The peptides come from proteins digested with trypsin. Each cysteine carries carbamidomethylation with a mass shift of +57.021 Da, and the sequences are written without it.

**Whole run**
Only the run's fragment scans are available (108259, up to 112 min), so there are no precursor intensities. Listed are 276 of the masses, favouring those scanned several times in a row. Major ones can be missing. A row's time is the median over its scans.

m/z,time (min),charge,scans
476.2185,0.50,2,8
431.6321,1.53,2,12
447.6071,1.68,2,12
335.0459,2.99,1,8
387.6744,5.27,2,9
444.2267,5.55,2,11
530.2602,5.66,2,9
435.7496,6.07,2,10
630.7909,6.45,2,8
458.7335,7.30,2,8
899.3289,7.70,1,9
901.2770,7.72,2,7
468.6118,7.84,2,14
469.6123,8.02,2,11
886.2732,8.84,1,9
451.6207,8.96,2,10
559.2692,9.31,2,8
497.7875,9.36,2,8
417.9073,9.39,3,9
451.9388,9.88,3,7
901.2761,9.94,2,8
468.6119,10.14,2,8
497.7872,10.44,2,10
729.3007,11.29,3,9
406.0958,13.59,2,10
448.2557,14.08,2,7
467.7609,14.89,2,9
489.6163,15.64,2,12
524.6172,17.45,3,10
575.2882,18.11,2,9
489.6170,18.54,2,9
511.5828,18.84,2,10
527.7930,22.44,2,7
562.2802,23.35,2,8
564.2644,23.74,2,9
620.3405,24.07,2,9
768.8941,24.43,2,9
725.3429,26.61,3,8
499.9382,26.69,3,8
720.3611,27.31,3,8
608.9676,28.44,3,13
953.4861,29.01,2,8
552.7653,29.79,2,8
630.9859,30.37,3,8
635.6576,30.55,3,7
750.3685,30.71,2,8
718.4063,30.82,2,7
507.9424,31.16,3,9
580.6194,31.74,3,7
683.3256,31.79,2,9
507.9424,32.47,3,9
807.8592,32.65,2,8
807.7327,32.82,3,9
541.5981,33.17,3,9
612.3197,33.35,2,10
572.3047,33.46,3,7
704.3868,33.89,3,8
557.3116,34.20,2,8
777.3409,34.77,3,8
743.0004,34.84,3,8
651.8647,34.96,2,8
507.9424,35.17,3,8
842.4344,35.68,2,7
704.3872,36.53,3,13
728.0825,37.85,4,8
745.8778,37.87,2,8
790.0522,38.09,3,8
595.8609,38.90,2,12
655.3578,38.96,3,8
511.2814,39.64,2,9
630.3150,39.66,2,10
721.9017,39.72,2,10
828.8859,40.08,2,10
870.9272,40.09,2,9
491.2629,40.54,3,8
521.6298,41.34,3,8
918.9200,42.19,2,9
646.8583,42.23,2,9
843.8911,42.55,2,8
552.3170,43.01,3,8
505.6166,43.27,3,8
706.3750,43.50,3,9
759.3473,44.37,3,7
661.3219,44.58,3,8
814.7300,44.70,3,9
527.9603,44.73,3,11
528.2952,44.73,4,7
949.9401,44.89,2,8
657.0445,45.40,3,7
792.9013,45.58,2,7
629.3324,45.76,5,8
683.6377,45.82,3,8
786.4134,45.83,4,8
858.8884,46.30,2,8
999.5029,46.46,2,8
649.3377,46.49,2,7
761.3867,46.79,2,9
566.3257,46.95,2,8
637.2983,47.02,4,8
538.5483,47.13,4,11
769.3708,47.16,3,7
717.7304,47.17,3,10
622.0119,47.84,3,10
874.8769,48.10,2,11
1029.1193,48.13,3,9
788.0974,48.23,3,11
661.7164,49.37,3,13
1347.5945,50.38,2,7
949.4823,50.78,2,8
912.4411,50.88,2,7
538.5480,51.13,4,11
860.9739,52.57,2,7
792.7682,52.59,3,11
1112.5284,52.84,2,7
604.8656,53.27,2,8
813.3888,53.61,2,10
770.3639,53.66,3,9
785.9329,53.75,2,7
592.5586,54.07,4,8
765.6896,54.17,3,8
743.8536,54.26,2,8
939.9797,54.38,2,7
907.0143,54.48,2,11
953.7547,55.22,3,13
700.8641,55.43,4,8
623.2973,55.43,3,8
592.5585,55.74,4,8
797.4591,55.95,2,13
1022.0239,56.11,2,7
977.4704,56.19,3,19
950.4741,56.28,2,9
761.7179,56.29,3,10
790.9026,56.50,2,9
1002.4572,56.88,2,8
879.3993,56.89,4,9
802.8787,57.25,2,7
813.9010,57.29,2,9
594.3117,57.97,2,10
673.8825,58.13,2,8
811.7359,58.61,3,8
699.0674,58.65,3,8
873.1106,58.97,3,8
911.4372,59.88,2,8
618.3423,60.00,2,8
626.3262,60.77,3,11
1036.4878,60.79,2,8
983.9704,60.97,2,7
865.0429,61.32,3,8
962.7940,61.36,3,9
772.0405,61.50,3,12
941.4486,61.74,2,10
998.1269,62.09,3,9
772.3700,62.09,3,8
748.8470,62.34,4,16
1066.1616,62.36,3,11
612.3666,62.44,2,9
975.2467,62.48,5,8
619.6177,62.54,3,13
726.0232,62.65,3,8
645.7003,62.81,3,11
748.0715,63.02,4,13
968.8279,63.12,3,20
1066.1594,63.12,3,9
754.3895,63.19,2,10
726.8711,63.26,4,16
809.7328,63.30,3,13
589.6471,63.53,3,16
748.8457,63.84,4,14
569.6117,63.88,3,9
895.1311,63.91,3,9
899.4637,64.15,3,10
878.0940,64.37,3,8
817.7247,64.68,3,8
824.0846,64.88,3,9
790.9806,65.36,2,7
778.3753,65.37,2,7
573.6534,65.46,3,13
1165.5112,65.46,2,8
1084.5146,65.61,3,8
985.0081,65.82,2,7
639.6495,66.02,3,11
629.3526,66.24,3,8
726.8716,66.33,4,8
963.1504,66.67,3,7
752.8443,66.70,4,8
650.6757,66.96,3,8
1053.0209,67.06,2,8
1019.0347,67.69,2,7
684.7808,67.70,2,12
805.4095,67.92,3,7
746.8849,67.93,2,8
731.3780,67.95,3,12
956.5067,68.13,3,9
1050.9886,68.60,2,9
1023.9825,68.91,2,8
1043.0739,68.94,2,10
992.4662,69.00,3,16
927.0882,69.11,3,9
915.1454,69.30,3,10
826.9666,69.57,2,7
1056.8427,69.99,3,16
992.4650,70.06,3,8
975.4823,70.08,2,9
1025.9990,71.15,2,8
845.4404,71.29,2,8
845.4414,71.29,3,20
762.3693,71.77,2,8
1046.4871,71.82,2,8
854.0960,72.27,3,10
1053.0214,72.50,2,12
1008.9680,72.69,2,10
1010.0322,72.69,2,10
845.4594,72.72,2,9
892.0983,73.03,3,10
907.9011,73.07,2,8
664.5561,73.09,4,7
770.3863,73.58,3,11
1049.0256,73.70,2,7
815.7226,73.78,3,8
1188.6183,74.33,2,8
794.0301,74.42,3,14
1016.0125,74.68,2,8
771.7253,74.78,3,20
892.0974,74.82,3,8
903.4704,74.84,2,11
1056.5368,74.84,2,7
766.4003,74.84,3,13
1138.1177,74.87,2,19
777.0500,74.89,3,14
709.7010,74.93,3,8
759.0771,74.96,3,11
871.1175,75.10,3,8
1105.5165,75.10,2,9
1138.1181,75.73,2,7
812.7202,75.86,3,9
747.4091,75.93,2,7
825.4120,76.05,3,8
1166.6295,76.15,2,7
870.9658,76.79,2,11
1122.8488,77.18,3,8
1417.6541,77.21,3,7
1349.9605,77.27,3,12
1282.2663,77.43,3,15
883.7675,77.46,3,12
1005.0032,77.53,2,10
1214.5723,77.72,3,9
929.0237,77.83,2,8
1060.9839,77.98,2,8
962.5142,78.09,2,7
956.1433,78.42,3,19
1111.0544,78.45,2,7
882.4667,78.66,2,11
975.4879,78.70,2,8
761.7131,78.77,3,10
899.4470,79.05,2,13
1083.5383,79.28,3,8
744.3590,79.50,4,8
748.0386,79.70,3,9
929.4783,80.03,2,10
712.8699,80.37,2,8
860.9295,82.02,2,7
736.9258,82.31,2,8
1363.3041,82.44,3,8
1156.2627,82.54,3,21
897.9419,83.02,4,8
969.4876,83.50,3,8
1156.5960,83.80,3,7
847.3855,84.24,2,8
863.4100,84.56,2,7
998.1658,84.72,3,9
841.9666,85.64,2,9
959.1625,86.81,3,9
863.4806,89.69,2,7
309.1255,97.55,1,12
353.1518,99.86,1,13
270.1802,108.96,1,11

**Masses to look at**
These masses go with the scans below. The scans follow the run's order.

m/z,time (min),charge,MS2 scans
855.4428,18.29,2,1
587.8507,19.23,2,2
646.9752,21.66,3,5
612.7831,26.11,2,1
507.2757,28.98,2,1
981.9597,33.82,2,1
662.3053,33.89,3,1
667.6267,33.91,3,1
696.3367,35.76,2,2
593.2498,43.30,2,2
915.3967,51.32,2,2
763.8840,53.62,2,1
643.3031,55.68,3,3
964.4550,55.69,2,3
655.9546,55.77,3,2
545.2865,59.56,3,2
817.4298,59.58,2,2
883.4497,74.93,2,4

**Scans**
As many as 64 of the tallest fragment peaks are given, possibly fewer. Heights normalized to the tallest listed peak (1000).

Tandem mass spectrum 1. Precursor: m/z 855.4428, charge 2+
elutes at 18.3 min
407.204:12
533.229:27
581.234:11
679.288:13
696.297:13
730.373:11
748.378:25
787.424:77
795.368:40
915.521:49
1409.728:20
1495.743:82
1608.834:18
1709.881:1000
Potential peptides: {"TLSCAYVKPTQSGGIK": "probable"}
Ion assignments:
| m/z | ion |
|---|---|
| 1709.881 | p |
| 1495.743 | y14 |
| 787.424 | y8 |
| 915.521 | y9 |
| 795.368 | b7 |
| 533.229 | b5 |
| 748.378 | y14++ |
| 1608.834 | y15 |
| 696.297 | b6 |

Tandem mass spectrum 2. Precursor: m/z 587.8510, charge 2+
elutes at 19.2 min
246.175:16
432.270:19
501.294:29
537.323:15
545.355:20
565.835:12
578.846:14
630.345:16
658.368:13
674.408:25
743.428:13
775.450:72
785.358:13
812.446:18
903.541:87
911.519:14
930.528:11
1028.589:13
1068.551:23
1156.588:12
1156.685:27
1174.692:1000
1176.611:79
Potential peptides: {"TGIKTEISVVK": "confident"}
Ion assignments:
| m/z | ion |
|---|---|
| 1174.692 | p |
| 903.541 | y8 |
| 775.450 | y7 |
| 501.294 | b5 |
| 674.408 | y6 |
| 545.355 | y5 |
| 432.270 | y4 |
| 812.446 | b8-H2O |
| 246.175 | y2 |
| 630.345 | b6 |
| 537.323 | y10++ |
| 578.846 | p-H2O++ |
| 911.519 | b9-H2O |
| 1028.589 | b10 |
| 743.428 | b7 |

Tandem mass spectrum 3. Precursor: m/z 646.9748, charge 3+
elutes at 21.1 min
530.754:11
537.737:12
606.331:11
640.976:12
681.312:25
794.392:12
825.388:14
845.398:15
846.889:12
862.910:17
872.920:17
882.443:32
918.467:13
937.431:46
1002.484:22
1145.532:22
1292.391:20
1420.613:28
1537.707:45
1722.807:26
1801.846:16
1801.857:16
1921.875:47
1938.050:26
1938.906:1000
Potential peptides: {"HGGPFANIAHGCNSVTATK": "probable"}
Ion assignments:
| m/z | ion |
|---|---|
| 1938.906 | p |
| 937.431 | y9 |
| 1420.613 | b14 |
| 681.312 | b7 |
| 1002.484 | b10 |
| 1145.532 | y11 |
| 872.920 | y17++ |
| 1801.857 | y18 |
| 640.976 | p-H2O+++ |
| 794.392 | b8 |

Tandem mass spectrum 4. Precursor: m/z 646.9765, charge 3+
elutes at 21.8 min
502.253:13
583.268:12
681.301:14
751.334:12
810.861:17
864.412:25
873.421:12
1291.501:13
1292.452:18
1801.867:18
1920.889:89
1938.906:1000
Potential peptides: {"HGGPFANIAHGCNSVTATK": "possible"}
Ion assignments:
| m/z | ion |
|---|---|
| 864.412 | y17-NH3++ |
| 1801.867 | y18 |
| 810.861 | b16++ |
| 681.301 | b7 |
| 751.334 | b15-H2O++ |

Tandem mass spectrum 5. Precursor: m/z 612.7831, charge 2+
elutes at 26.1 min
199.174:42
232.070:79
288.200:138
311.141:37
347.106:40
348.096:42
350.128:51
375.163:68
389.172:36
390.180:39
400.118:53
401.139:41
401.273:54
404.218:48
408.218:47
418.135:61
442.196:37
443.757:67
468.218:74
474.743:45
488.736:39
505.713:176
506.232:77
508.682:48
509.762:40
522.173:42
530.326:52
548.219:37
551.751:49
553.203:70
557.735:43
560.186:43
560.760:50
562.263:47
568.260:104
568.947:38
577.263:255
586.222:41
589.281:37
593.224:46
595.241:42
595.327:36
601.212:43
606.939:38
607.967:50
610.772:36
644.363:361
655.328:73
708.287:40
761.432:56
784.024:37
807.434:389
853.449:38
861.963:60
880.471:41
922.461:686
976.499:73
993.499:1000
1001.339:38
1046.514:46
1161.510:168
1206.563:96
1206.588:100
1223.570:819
Potential peptides: {"ACADYNEIIR": "confident"}
Ion assignments:
| m/z | ion |
|---|---|
| 993.499 | y8 |
| 922.461 | y7 |
| 807.434 | y6 |
| 644.363 | y5 |
| 577.263 | y9++ |
| 288.200 | y2 |
| 568.260 | y9-H2O++ |
| 232.070 | b2 |
| 418.135 | b4 |
| 400.118 | b4-H2O |
| 530.326 | y4 |
| 404.218 | y6++ |
| 488.736 | y8-NH3++ |

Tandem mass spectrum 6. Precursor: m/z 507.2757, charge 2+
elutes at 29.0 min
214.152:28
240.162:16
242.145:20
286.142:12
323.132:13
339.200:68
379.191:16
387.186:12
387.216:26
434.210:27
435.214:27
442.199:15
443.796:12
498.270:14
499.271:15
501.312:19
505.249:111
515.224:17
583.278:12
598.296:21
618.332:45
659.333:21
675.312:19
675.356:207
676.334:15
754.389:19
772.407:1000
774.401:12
Potential peptides: {"QLPGLAMQR": "confident"}
Ion assignments:
| m/z | ion |
|---|---|
| 772.407 | y7 |
| 675.356 | y6 |
| 505.249 | y4 |
| 339.200 | b3 |
| 618.332 | y5 |
| 214.152 | a2 |
| 434.210 | y3 |
| 598.296 | internal PGLAMQ |
| 242.145 | b2 |
| 379.191 | b4-NH3 |
| 498.270 | p-H2O++ |
| 286.142 | y2-NH3 |

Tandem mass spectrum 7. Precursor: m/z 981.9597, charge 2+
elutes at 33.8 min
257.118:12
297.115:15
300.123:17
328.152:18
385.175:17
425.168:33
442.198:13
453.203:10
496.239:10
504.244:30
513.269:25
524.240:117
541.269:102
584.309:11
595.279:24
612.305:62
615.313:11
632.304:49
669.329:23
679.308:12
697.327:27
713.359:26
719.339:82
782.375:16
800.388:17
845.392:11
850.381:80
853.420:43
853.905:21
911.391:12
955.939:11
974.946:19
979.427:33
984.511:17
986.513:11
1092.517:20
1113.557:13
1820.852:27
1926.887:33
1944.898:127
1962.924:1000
Potential peptides: {"AANAGGVATSALEMSQNSQR": "confident"}
Ion assignments:
| m/z | ion |
|---|---|
| 1962.924 | p |
| 524.240 | b7-NH3 |
| 541.269 | b7 |
| 719.339 | y6 |
| 850.381 | y7 |
| 612.305 | b8 |
| 632.304 | y5 |
| 853.420 | b11-H2O |
| 979.427 | y8 |
| 504.244 | y4 |
| 1820.852 | y18 |
| 713.359 | b9 |
| 595.279 | b8-NH3 |
| 853.905 | y17++ |
| 1092.517 | y9 |
| 984.511 | b12 |
| 800.388 | b10 |
| 782.375 | b10-H2O |
| 442.198 | b6 |
| 1113.557 | b13 |
| 845.392 | y17-NH3++ |

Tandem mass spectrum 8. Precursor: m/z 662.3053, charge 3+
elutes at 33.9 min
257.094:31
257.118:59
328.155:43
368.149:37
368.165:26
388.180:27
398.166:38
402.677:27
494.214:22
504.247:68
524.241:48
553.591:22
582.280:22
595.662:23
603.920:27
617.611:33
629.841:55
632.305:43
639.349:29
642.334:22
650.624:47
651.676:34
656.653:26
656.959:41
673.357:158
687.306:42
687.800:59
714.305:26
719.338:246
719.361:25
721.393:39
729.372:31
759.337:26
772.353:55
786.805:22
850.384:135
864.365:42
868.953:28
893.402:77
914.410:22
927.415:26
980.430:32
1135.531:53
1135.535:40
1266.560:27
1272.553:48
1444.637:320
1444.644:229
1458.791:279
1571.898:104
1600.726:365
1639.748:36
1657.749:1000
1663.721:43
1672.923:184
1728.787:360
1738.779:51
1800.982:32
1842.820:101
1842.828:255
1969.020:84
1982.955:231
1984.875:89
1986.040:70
Potential peptides: unidentified

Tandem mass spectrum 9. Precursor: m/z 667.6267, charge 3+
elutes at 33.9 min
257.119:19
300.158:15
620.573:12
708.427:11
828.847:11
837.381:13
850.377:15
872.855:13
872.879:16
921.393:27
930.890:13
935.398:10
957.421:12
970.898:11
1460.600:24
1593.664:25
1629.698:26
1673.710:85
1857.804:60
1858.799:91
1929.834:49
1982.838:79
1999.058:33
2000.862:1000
Potential peptides: {"AANAGGVATSALEMSQNSQR, carrying a calcium ion in place of two protons (+37.947 Da) at an undetermined site": "possible"}
Ion assignments:
| m/z | ion |
|---|---|
| 2000.862 | p |
| 1858.799 | y18 |
| 1673.710 | y16 |
| 1929.834 | y19 |
| 921.393 | y18-NH3++ |
| 1593.664 | b17-H2O |
| 1460.600 | y13 |
| 257.119 | b3 |
| 872.879 | y17++ |
| 850.377 | y7 |
| 828.847 | y16-NH3++ |

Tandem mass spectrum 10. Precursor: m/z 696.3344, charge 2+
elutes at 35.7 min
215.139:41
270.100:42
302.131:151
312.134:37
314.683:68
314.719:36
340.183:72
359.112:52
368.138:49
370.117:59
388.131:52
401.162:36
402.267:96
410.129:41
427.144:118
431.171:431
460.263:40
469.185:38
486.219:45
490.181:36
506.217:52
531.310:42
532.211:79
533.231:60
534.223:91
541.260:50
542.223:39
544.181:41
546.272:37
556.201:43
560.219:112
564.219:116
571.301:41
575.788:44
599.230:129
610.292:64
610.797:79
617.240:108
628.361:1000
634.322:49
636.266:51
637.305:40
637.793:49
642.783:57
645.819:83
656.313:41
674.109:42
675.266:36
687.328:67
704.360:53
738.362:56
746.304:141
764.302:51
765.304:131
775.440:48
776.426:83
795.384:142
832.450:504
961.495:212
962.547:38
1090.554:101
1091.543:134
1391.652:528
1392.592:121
Potential peptides: {"TAEEEGFPELAAK": "confident"}
Ion assignments:
| m/z | ion |
|---|---|
| 628.361 | y6 |
| 1391.652 | p |
| 832.450 | y8 |
| 431.171 | b4 |
| 961.495 | y9 |
| 302.131 | b3 |
| 746.304 | b7-H2O |
| 599.230 | b6-H2O |
| 560.219 | b5 |
| 617.240 | b6 |
| 1090.554 | y10 |
| 402.267 | y4 |
| 645.819 | y12++ |
| 610.797 | y11++ iso1 |
| 340.183 | internal PEL |
| 314.683 | y6++ |
| 687.328 | p-H2O++ |
| 610.292 | y11++ |
| 388.131 | internal EEE |
| 764.302 | b7 |
| 775.440 | y7 |
| 531.310 | y5 |
| 637.305 | y12-NH3++ |

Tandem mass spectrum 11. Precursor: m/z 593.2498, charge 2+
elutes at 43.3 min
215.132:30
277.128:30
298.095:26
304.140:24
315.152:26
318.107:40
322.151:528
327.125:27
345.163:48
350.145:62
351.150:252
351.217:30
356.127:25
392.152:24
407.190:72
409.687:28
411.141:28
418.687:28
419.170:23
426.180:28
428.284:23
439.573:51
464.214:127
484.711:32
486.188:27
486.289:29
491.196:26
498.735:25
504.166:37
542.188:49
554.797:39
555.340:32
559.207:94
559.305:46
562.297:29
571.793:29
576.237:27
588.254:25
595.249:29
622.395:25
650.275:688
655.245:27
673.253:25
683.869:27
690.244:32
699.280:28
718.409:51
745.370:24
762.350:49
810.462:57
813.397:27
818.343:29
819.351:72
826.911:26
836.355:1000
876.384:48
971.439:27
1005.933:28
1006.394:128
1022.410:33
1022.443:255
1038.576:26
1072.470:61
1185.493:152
Potential peptides: {"YWWGEGEMK": "confident"}
Ion assignments:
| m/z | ion |
|---|---|
| 836.355 | y7 |
| 650.275 | y6 |
| 322.151 | a2 |
| 1022.443 | y8 |
| 1185.493 | p |
| 464.214 | y4 |
| 407.190 | y3 |
| 350.145 | b2 |
| 318.107 | internal GEM |
| 818.343 | y7-H2O |
| 409.687 | y7-H2O++ |
| 418.687 | y7++ |
| 576.237 | y5-NH3 |

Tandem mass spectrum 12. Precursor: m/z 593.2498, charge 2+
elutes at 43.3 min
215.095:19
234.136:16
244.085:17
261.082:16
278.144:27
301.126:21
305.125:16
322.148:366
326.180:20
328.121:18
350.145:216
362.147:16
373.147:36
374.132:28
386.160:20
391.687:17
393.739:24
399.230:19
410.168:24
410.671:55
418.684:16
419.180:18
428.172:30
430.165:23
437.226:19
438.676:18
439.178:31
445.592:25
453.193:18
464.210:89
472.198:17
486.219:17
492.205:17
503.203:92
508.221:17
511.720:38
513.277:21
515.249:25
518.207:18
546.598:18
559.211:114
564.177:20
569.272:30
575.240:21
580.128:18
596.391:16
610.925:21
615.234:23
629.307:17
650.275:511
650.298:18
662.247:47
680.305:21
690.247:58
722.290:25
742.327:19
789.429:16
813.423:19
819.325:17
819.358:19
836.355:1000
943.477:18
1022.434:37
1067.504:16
Same precursor as scan 11 and at about the same time. Recurring here: scan 11's b2, y4, y6, y7, y7++ and y8.
Potential peptides: {"YWWGEGEMK": "confident"}
Ion assignments:
| m/z | ion |
|---|---|
| 836.355 | y7 |
| 650.275 | y6 |
| 322.148 | a2 |
| 350.145 | b2 |
| 503.203 | y8-NH3++ |
| 464.210 | y4 |
| 511.720 | y8++ |
| 1022.434 | y8 |
| 373.147 | internal WGE |
| 722.290 | b5 |
| 410.168 | y7-NH3++ |
| 575.240 | b4-H2O |
| 518.207 | b3-H2O |
| 819.325 | y7-NH3 |
| 418.684 | y7++ |

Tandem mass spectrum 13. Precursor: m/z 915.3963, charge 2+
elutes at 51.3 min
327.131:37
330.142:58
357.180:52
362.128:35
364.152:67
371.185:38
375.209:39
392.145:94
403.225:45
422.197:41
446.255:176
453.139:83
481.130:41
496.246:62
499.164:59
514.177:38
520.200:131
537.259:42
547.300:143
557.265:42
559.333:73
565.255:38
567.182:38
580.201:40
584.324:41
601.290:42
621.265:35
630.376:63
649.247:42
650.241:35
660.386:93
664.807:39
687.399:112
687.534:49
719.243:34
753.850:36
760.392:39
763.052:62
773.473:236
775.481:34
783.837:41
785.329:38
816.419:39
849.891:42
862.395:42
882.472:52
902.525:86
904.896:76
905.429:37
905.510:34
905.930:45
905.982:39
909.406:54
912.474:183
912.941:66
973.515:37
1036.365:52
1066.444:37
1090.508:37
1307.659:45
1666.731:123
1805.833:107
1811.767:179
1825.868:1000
Potential peptides: {"YCENDNEAFGAIDAIK": "probable"}
Ion assignments:
| m/z | ion |
|---|---|
| 446.255 | y4 |
| 1666.731 | y15 |
| 687.399 | y7 |
| 453.139 | b3 |
| 559.333 | y5 |
| 630.376 | y6 |
| 567.182 | b4 |
| 753.850 | y14++ |
| 905.510 | y9 |

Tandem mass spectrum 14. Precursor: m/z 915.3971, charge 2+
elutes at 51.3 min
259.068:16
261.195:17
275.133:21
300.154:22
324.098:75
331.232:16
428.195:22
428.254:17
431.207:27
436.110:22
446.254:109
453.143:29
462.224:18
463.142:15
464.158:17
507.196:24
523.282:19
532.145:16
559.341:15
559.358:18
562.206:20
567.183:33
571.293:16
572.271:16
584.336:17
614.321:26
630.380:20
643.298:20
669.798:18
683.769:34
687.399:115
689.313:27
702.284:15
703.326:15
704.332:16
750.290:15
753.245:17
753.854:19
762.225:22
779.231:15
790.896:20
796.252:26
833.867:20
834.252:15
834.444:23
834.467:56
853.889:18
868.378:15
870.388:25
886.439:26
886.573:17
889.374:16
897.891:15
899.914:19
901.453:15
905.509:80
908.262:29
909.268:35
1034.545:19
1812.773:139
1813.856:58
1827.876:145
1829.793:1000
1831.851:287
Same precursor as scan 13 and at about the same time. Recurring here: scan 13's b3, b4, y4, y5, y6, y7, y9 and y14++.
Potential peptides: {"YCENDNEAFGAIDAIK": "confident"}
Ion assignments:
| m/z | ion |
|---|---|
| 1829.793 | p |
| 687.399 | y7 |
| 446.254 | y4 |
| 905.509 | y9 |
| 324.098 | b2 |
| 834.467 | y8 |
| 567.183 | b4 |
| 908.262 | b7-NH3 |
| 453.143 | b3 |
| 796.252 | b6 |
| 300.154 | internal AID |
| 630.380 | y6 |
| 833.867 | y15++ |
| 1034.545 | y10 |
| 753.854 | y14++ |
| 331.232 | y3 |
| 779.231 | b6-NH3 |
| 559.341 | y5 |

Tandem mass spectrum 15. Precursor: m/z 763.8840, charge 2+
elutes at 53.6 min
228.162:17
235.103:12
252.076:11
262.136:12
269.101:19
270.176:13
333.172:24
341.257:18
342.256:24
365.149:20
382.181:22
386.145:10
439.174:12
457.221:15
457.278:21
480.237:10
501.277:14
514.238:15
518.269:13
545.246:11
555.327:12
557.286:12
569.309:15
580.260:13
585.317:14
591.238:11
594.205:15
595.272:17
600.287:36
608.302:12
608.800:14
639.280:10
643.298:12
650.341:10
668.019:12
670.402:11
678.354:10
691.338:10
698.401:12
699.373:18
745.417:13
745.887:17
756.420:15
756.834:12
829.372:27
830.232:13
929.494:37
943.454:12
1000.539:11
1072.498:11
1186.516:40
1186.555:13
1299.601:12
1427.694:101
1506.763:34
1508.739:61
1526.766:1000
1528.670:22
Potential peptides: {"VKIDELDAYFADK": "probable"}
Ion assignments:
| m/z | ion |
|---|---|
| 1526.766 | p |
| 1427.694 | y12 |
| 1186.516 | y10 |
| 829.372 | y7 |
| 333.172 | y3 |
| 341.257 | b3 |
| 585.317 | b5 |
| 262.136 | y2 |
| 643.298 | y5 |
| 1299.601 | y11 |
| 698.401 | b6 |
| 670.402 | a6 |
| 480.237 | y4 |

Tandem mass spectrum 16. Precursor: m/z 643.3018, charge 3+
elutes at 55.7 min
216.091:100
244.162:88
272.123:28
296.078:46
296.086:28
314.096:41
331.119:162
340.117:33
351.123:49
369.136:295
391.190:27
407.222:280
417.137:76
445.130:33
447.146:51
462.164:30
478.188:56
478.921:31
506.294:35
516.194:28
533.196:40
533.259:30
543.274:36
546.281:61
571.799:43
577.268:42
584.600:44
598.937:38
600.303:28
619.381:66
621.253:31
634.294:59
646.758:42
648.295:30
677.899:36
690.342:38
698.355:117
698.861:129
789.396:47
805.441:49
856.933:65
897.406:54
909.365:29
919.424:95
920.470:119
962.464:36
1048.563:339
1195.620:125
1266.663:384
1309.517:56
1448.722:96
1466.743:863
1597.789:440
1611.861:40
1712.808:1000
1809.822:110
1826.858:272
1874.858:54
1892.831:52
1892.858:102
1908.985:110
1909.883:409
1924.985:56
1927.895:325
Potential peptides: {"TNDMAEAFKDADIVYPK": "confident"}
Ion assignments:
| m/z | ion |
|---|---|
| 1712.808 | y15 |
| 1466.743 | y13 |
| 1597.789 | y14 |
| 1266.663 | y11 |
| 1048.563 | y9 |
| 1927.895 | p |
| 407.222 | y3 |
| 1826.858 | y16 |
| 331.119 | b3 |
| 698.861 | y12++ iso1 |
| 1195.620 | y10 |
| 920.470 | y8 |
| 698.355 | y12++ |
| 1809.822 | y16-NH3 |
| 1448.722 | y13-H2O |
| 244.162 | y2 |
| 619.381 | y5 |
| 1309.517 | b12 |
| 805.441 | y7 |
| 646.758 | b12-NH3++ |
| 314.096 | b3-NH3 |
| 533.196 | b5 |
| 506.294 | y4 |
| 445.130 | b4-NH3 |
| 462.164 | b4 |
| 272.123 | internal AEA |

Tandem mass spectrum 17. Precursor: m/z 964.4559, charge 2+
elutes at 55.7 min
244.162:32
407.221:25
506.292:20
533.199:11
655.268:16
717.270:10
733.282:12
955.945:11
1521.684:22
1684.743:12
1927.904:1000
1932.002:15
Same neutral mass as scan 16, at another charge and at about the same time. Shared peaks include that scan's b5, y2, y3 and y4.
Potential peptides: {"TNDMAEAFKDADIVYPK": "probable"}
Ion assignments:
| m/z | ion |
|---|---|
| 1927.904 | p |
| 244.162 | y2 |
| 407.221 | y3 |
| 1521.684 | b14 |
| 506.292 | y4 |
| 655.268 | b12++ |
| 1684.743 | b15 |
| 733.282 | b7 |
| 533.199 | b5 |
| 955.945 | p-NH3++ |

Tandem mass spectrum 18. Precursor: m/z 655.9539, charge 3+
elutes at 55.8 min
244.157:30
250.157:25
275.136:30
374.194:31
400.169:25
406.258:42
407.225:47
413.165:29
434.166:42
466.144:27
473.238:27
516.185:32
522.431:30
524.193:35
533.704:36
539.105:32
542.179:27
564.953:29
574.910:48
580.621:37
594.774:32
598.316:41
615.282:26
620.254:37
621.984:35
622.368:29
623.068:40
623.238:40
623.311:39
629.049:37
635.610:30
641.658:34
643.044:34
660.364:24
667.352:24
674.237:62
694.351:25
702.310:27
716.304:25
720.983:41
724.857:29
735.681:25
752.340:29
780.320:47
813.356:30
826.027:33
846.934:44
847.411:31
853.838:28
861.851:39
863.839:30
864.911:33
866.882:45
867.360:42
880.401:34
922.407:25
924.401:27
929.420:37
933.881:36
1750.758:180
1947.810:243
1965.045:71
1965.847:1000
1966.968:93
Potential peptides: not identified

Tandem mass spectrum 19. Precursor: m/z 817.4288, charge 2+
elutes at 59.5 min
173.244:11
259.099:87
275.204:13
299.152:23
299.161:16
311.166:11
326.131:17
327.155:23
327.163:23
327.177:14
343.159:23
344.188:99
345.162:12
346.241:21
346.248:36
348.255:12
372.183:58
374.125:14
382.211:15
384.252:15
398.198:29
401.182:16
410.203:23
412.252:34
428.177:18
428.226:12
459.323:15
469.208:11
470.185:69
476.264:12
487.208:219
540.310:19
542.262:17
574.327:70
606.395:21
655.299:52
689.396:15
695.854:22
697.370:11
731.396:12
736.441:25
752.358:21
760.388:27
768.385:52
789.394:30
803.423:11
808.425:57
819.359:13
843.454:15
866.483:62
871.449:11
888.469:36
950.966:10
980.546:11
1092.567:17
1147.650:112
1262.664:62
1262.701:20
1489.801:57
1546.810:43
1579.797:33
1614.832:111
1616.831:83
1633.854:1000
Potential peptides: {"SGNIDPAIMEFIAKK": "confident"}
Ion assignments:
| m/z | ion |
|---|---|
| 1633.854 | p |
| 487.208 | b5 |
| 1147.650 | y10 |
| 344.188 | a4 |
| 259.099 | b3 |
| 574.327 | y10++ |
| 470.185 | b5-NH3 |
| 1262.664 | y11 |
| 866.483 | y7 |
| 372.183 | b4 |
| 1489.801 | y13 |
| 808.425 | p-H2O++ |
| 655.299 | b7 |
| 768.385 | b8 |
| 1546.810 | y14 |
| 346.248 | y3 |
| 343.159 | internal NID |
| 606.395 | y5 |
| 542.262 | internal PAIME |
| 459.323 | y4 |
| 275.204 | y2 |
| 469.208 | b5-H2O |
Looks chimeric with: IQGIGAGFVPDTLDTK [z=2] - b4 412.252, y4 476.264, b6 540.310, y7 789.394

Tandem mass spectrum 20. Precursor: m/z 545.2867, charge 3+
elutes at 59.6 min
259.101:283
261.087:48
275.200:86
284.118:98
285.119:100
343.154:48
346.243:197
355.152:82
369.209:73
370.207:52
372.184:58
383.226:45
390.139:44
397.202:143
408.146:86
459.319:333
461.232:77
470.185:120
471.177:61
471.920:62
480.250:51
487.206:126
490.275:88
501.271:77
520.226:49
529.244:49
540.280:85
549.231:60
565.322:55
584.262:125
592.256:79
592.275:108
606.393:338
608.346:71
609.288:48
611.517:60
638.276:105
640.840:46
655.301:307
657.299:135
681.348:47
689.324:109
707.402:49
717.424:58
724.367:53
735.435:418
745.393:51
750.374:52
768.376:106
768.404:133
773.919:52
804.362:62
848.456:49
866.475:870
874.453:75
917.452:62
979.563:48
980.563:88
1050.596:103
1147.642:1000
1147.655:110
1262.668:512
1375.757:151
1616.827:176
The same neutral mass as scan 19, in a different charge state and at about the same time. Shared peaks include scan 19's b7, b8, y3, y4, y5, y7, y10 and y11.
Potential peptides: {"SGNIDPAIMEFIAKK": "confident"}
Ion assignments:
| m/z | ion |
|---|---|
| 866.475 | y7 |
| 1262.668 | y11 |
| 735.435 | y6 |
| 606.393 | y5 |
| 459.319 | y4 |
| 655.301 | b7 |
| 259.101 | b3 |
| 346.243 | y3 |
| 1375.757 | y12 |
| 397.202 | internal IDPA |
| 487.206 | b5 |
| 584.262 | b6 |
| 470.185 | b5-NH3 |
| 1147.655 | y10 |
| 689.324 | internal PAIMEF |
| 768.376 | b8 |
| 638.276 | b7-NH3 |
| 1050.596 | y9 |
| 490.275 | y8++ |
| 355.152 | b4-NH3 |
| 372.184 | b4 |
| 717.424 | y6-H2O |
| 565.322 | y10-H2O++ |
| 750.374 | b8-H2O |
| 773.919 | y14++ |
| 745.393 | y13++ |
| 848.456 | y7-H2O |
| 261.087 | internal ME |
| 979.563 | y8 |

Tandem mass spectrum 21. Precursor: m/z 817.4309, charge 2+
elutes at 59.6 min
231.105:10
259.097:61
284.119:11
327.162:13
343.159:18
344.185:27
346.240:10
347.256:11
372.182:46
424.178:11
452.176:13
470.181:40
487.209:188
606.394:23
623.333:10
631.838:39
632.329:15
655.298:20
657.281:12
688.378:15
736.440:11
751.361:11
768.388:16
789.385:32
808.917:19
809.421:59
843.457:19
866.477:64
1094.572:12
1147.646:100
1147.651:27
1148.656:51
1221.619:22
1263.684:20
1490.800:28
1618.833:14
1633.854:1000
Same precursor as scan 19 and at about the same time. Recurring here: that scan's b4, b5, b7, b8, y3, y5, y7 and y10.
Potential peptides: {"SGNIDPAIMEFIAKK": "confident"}
Ion assignments:
| m/z | ion |
|---|---|
| 1633.854 | p |
| 487.209 | b5 |
| 866.477 | y7 |
| 259.097 | b3 |
| 372.182 | b4 |
| 470.181 | b5-NH3 |
| 631.838 | y11++ |
| 1147.651 | y10 |
| 606.394 | y5 |
| 655.298 | b7 |
| 808.917 | p-NH3++ |
| 343.159 | internal NID |
| 768.388 | b8 |
| 688.378 | y12++ |
| 751.361 | b8-NH3 |
| 284.119 | internal DPA |
| 231.105 | a3 |
| 346.240 | y3 |
| 623.333 | y11-NH3++ |

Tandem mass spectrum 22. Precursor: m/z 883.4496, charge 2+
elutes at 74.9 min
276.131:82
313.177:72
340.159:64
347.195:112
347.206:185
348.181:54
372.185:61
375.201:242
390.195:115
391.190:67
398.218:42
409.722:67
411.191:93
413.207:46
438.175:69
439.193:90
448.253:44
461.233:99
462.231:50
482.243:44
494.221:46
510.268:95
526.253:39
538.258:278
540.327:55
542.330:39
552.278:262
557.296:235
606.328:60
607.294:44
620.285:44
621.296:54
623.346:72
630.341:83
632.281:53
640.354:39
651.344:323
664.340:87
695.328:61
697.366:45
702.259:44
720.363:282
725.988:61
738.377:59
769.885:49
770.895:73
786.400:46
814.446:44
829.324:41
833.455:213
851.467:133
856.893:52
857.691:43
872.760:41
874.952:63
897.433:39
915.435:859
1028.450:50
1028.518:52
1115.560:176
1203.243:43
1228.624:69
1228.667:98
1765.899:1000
Potential peptides: {"VAGFYISLPDELAGGEK": "confident"}
Ion assignments:
| m/z | ion |
|---|---|
| 1765.899 | p |
| 915.435 | y9 |
| 651.344 | b6 |
| 720.363 | b7-H2O |
| 538.258 | b5 |
| 375.201 | b4 |
| 557.296 | y6-NH3 |
| 833.455 | b8-H2O |
| 347.206 | a4 |
| 1115.560 | y11 |
| 851.467 | b8 |
| 390.195 | y4 |
| 461.233 | y5 |
| 510.268 | a5 |
| 439.193 | internal AGFY |
| 276.131 | internal AGF |
| 623.346 | a6 |
| 1228.624 | y12 |
| 372.185 | y4-H2O |
| 738.377 | b7 |
| 1028.518 | y10 |
| 769.885 | y14++ |
| 897.433 | y9-H2O |

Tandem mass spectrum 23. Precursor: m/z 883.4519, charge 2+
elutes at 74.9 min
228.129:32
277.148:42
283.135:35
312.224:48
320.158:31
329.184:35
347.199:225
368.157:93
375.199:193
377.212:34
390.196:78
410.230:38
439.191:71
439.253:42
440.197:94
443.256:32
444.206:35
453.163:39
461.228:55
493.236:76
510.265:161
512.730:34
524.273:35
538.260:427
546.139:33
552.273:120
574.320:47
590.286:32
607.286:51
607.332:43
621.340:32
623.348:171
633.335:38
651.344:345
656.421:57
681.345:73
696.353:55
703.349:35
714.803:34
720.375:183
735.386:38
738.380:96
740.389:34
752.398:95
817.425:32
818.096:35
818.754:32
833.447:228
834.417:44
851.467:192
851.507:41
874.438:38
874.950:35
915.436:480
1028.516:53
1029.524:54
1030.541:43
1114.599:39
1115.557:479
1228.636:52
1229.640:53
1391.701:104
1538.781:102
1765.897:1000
The same precursor as scan 22 and at about the same time. The peaks in common include that scan's b7, b8, y4, y5, y9, y10, y11 and y12.
Potential peptides: {"VAGFYISLPDELAGGEK": "confident"}
Ion assignments:
| m/z | ion |
|---|---|
| 1765.897 | p |
| 915.436 | y9 |
| 1115.557 | y11 |
| 538.260 | b5 |
| 651.344 | b6 |
| 833.447 | b8-H2O |
| 375.199 | b4 |
| 851.467 | b8 |
| 720.375 | b7-H2O |
| 623.348 | a6 |
| 510.265 | a5 |
| 1391.701 | y13 |
| 1538.781 | y14 |
| 738.380 | b7 |
| 368.157 | internal GFY |
| 390.196 | y4 |
| 461.228 | y5 |
| 696.353 | y13++ |
| 1029.524 | y10 iso1 |
| 1229.640 | y12 iso1 |
| 1028.516 | y10 |
| 1228.636 | y12 |
| 574.320 | y6 |
| 633.335 | b6-H2O |
| 874.438 | p-H2O++ |
| 703.349 | y7 |
| 874.950 | p-NH3++ |
| 444.206 | y5-NH3 |
| 228.129 | b3 |

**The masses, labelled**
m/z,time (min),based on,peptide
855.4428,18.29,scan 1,TLSCAYVKPTQSGGIK
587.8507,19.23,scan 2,TGIKTEISVVK
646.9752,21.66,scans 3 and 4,HGGPFANIAHGCNSVTATK
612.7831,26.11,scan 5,ACADYNEIIR
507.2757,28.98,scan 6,QLPGLAMQR
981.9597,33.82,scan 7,AANAGGVATSALEMSQNSQR
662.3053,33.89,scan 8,not assigned
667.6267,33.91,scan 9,"AANAGGVATSALEMSQNSQR and a calcium ion in place of two protons (+37.947 Da), position not fixed by the fragments (only a guess)"
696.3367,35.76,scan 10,TAEEEGFPELAAK
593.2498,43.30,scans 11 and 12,YWWGEGEMK
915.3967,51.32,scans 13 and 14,YCENDNEAFGAIDAIK
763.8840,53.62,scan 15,VKIDELDAYFADK
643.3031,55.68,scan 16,TNDMAEAFKDADIVYPK
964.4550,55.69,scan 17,TNDMAEAFKDADIVYPK
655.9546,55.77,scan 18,not assigned
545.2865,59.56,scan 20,SGNIDPAIMEFIAKK
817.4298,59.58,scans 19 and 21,SGNIDPAIMEFIAKK
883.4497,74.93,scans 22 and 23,VAGFYISLPDELAGGEK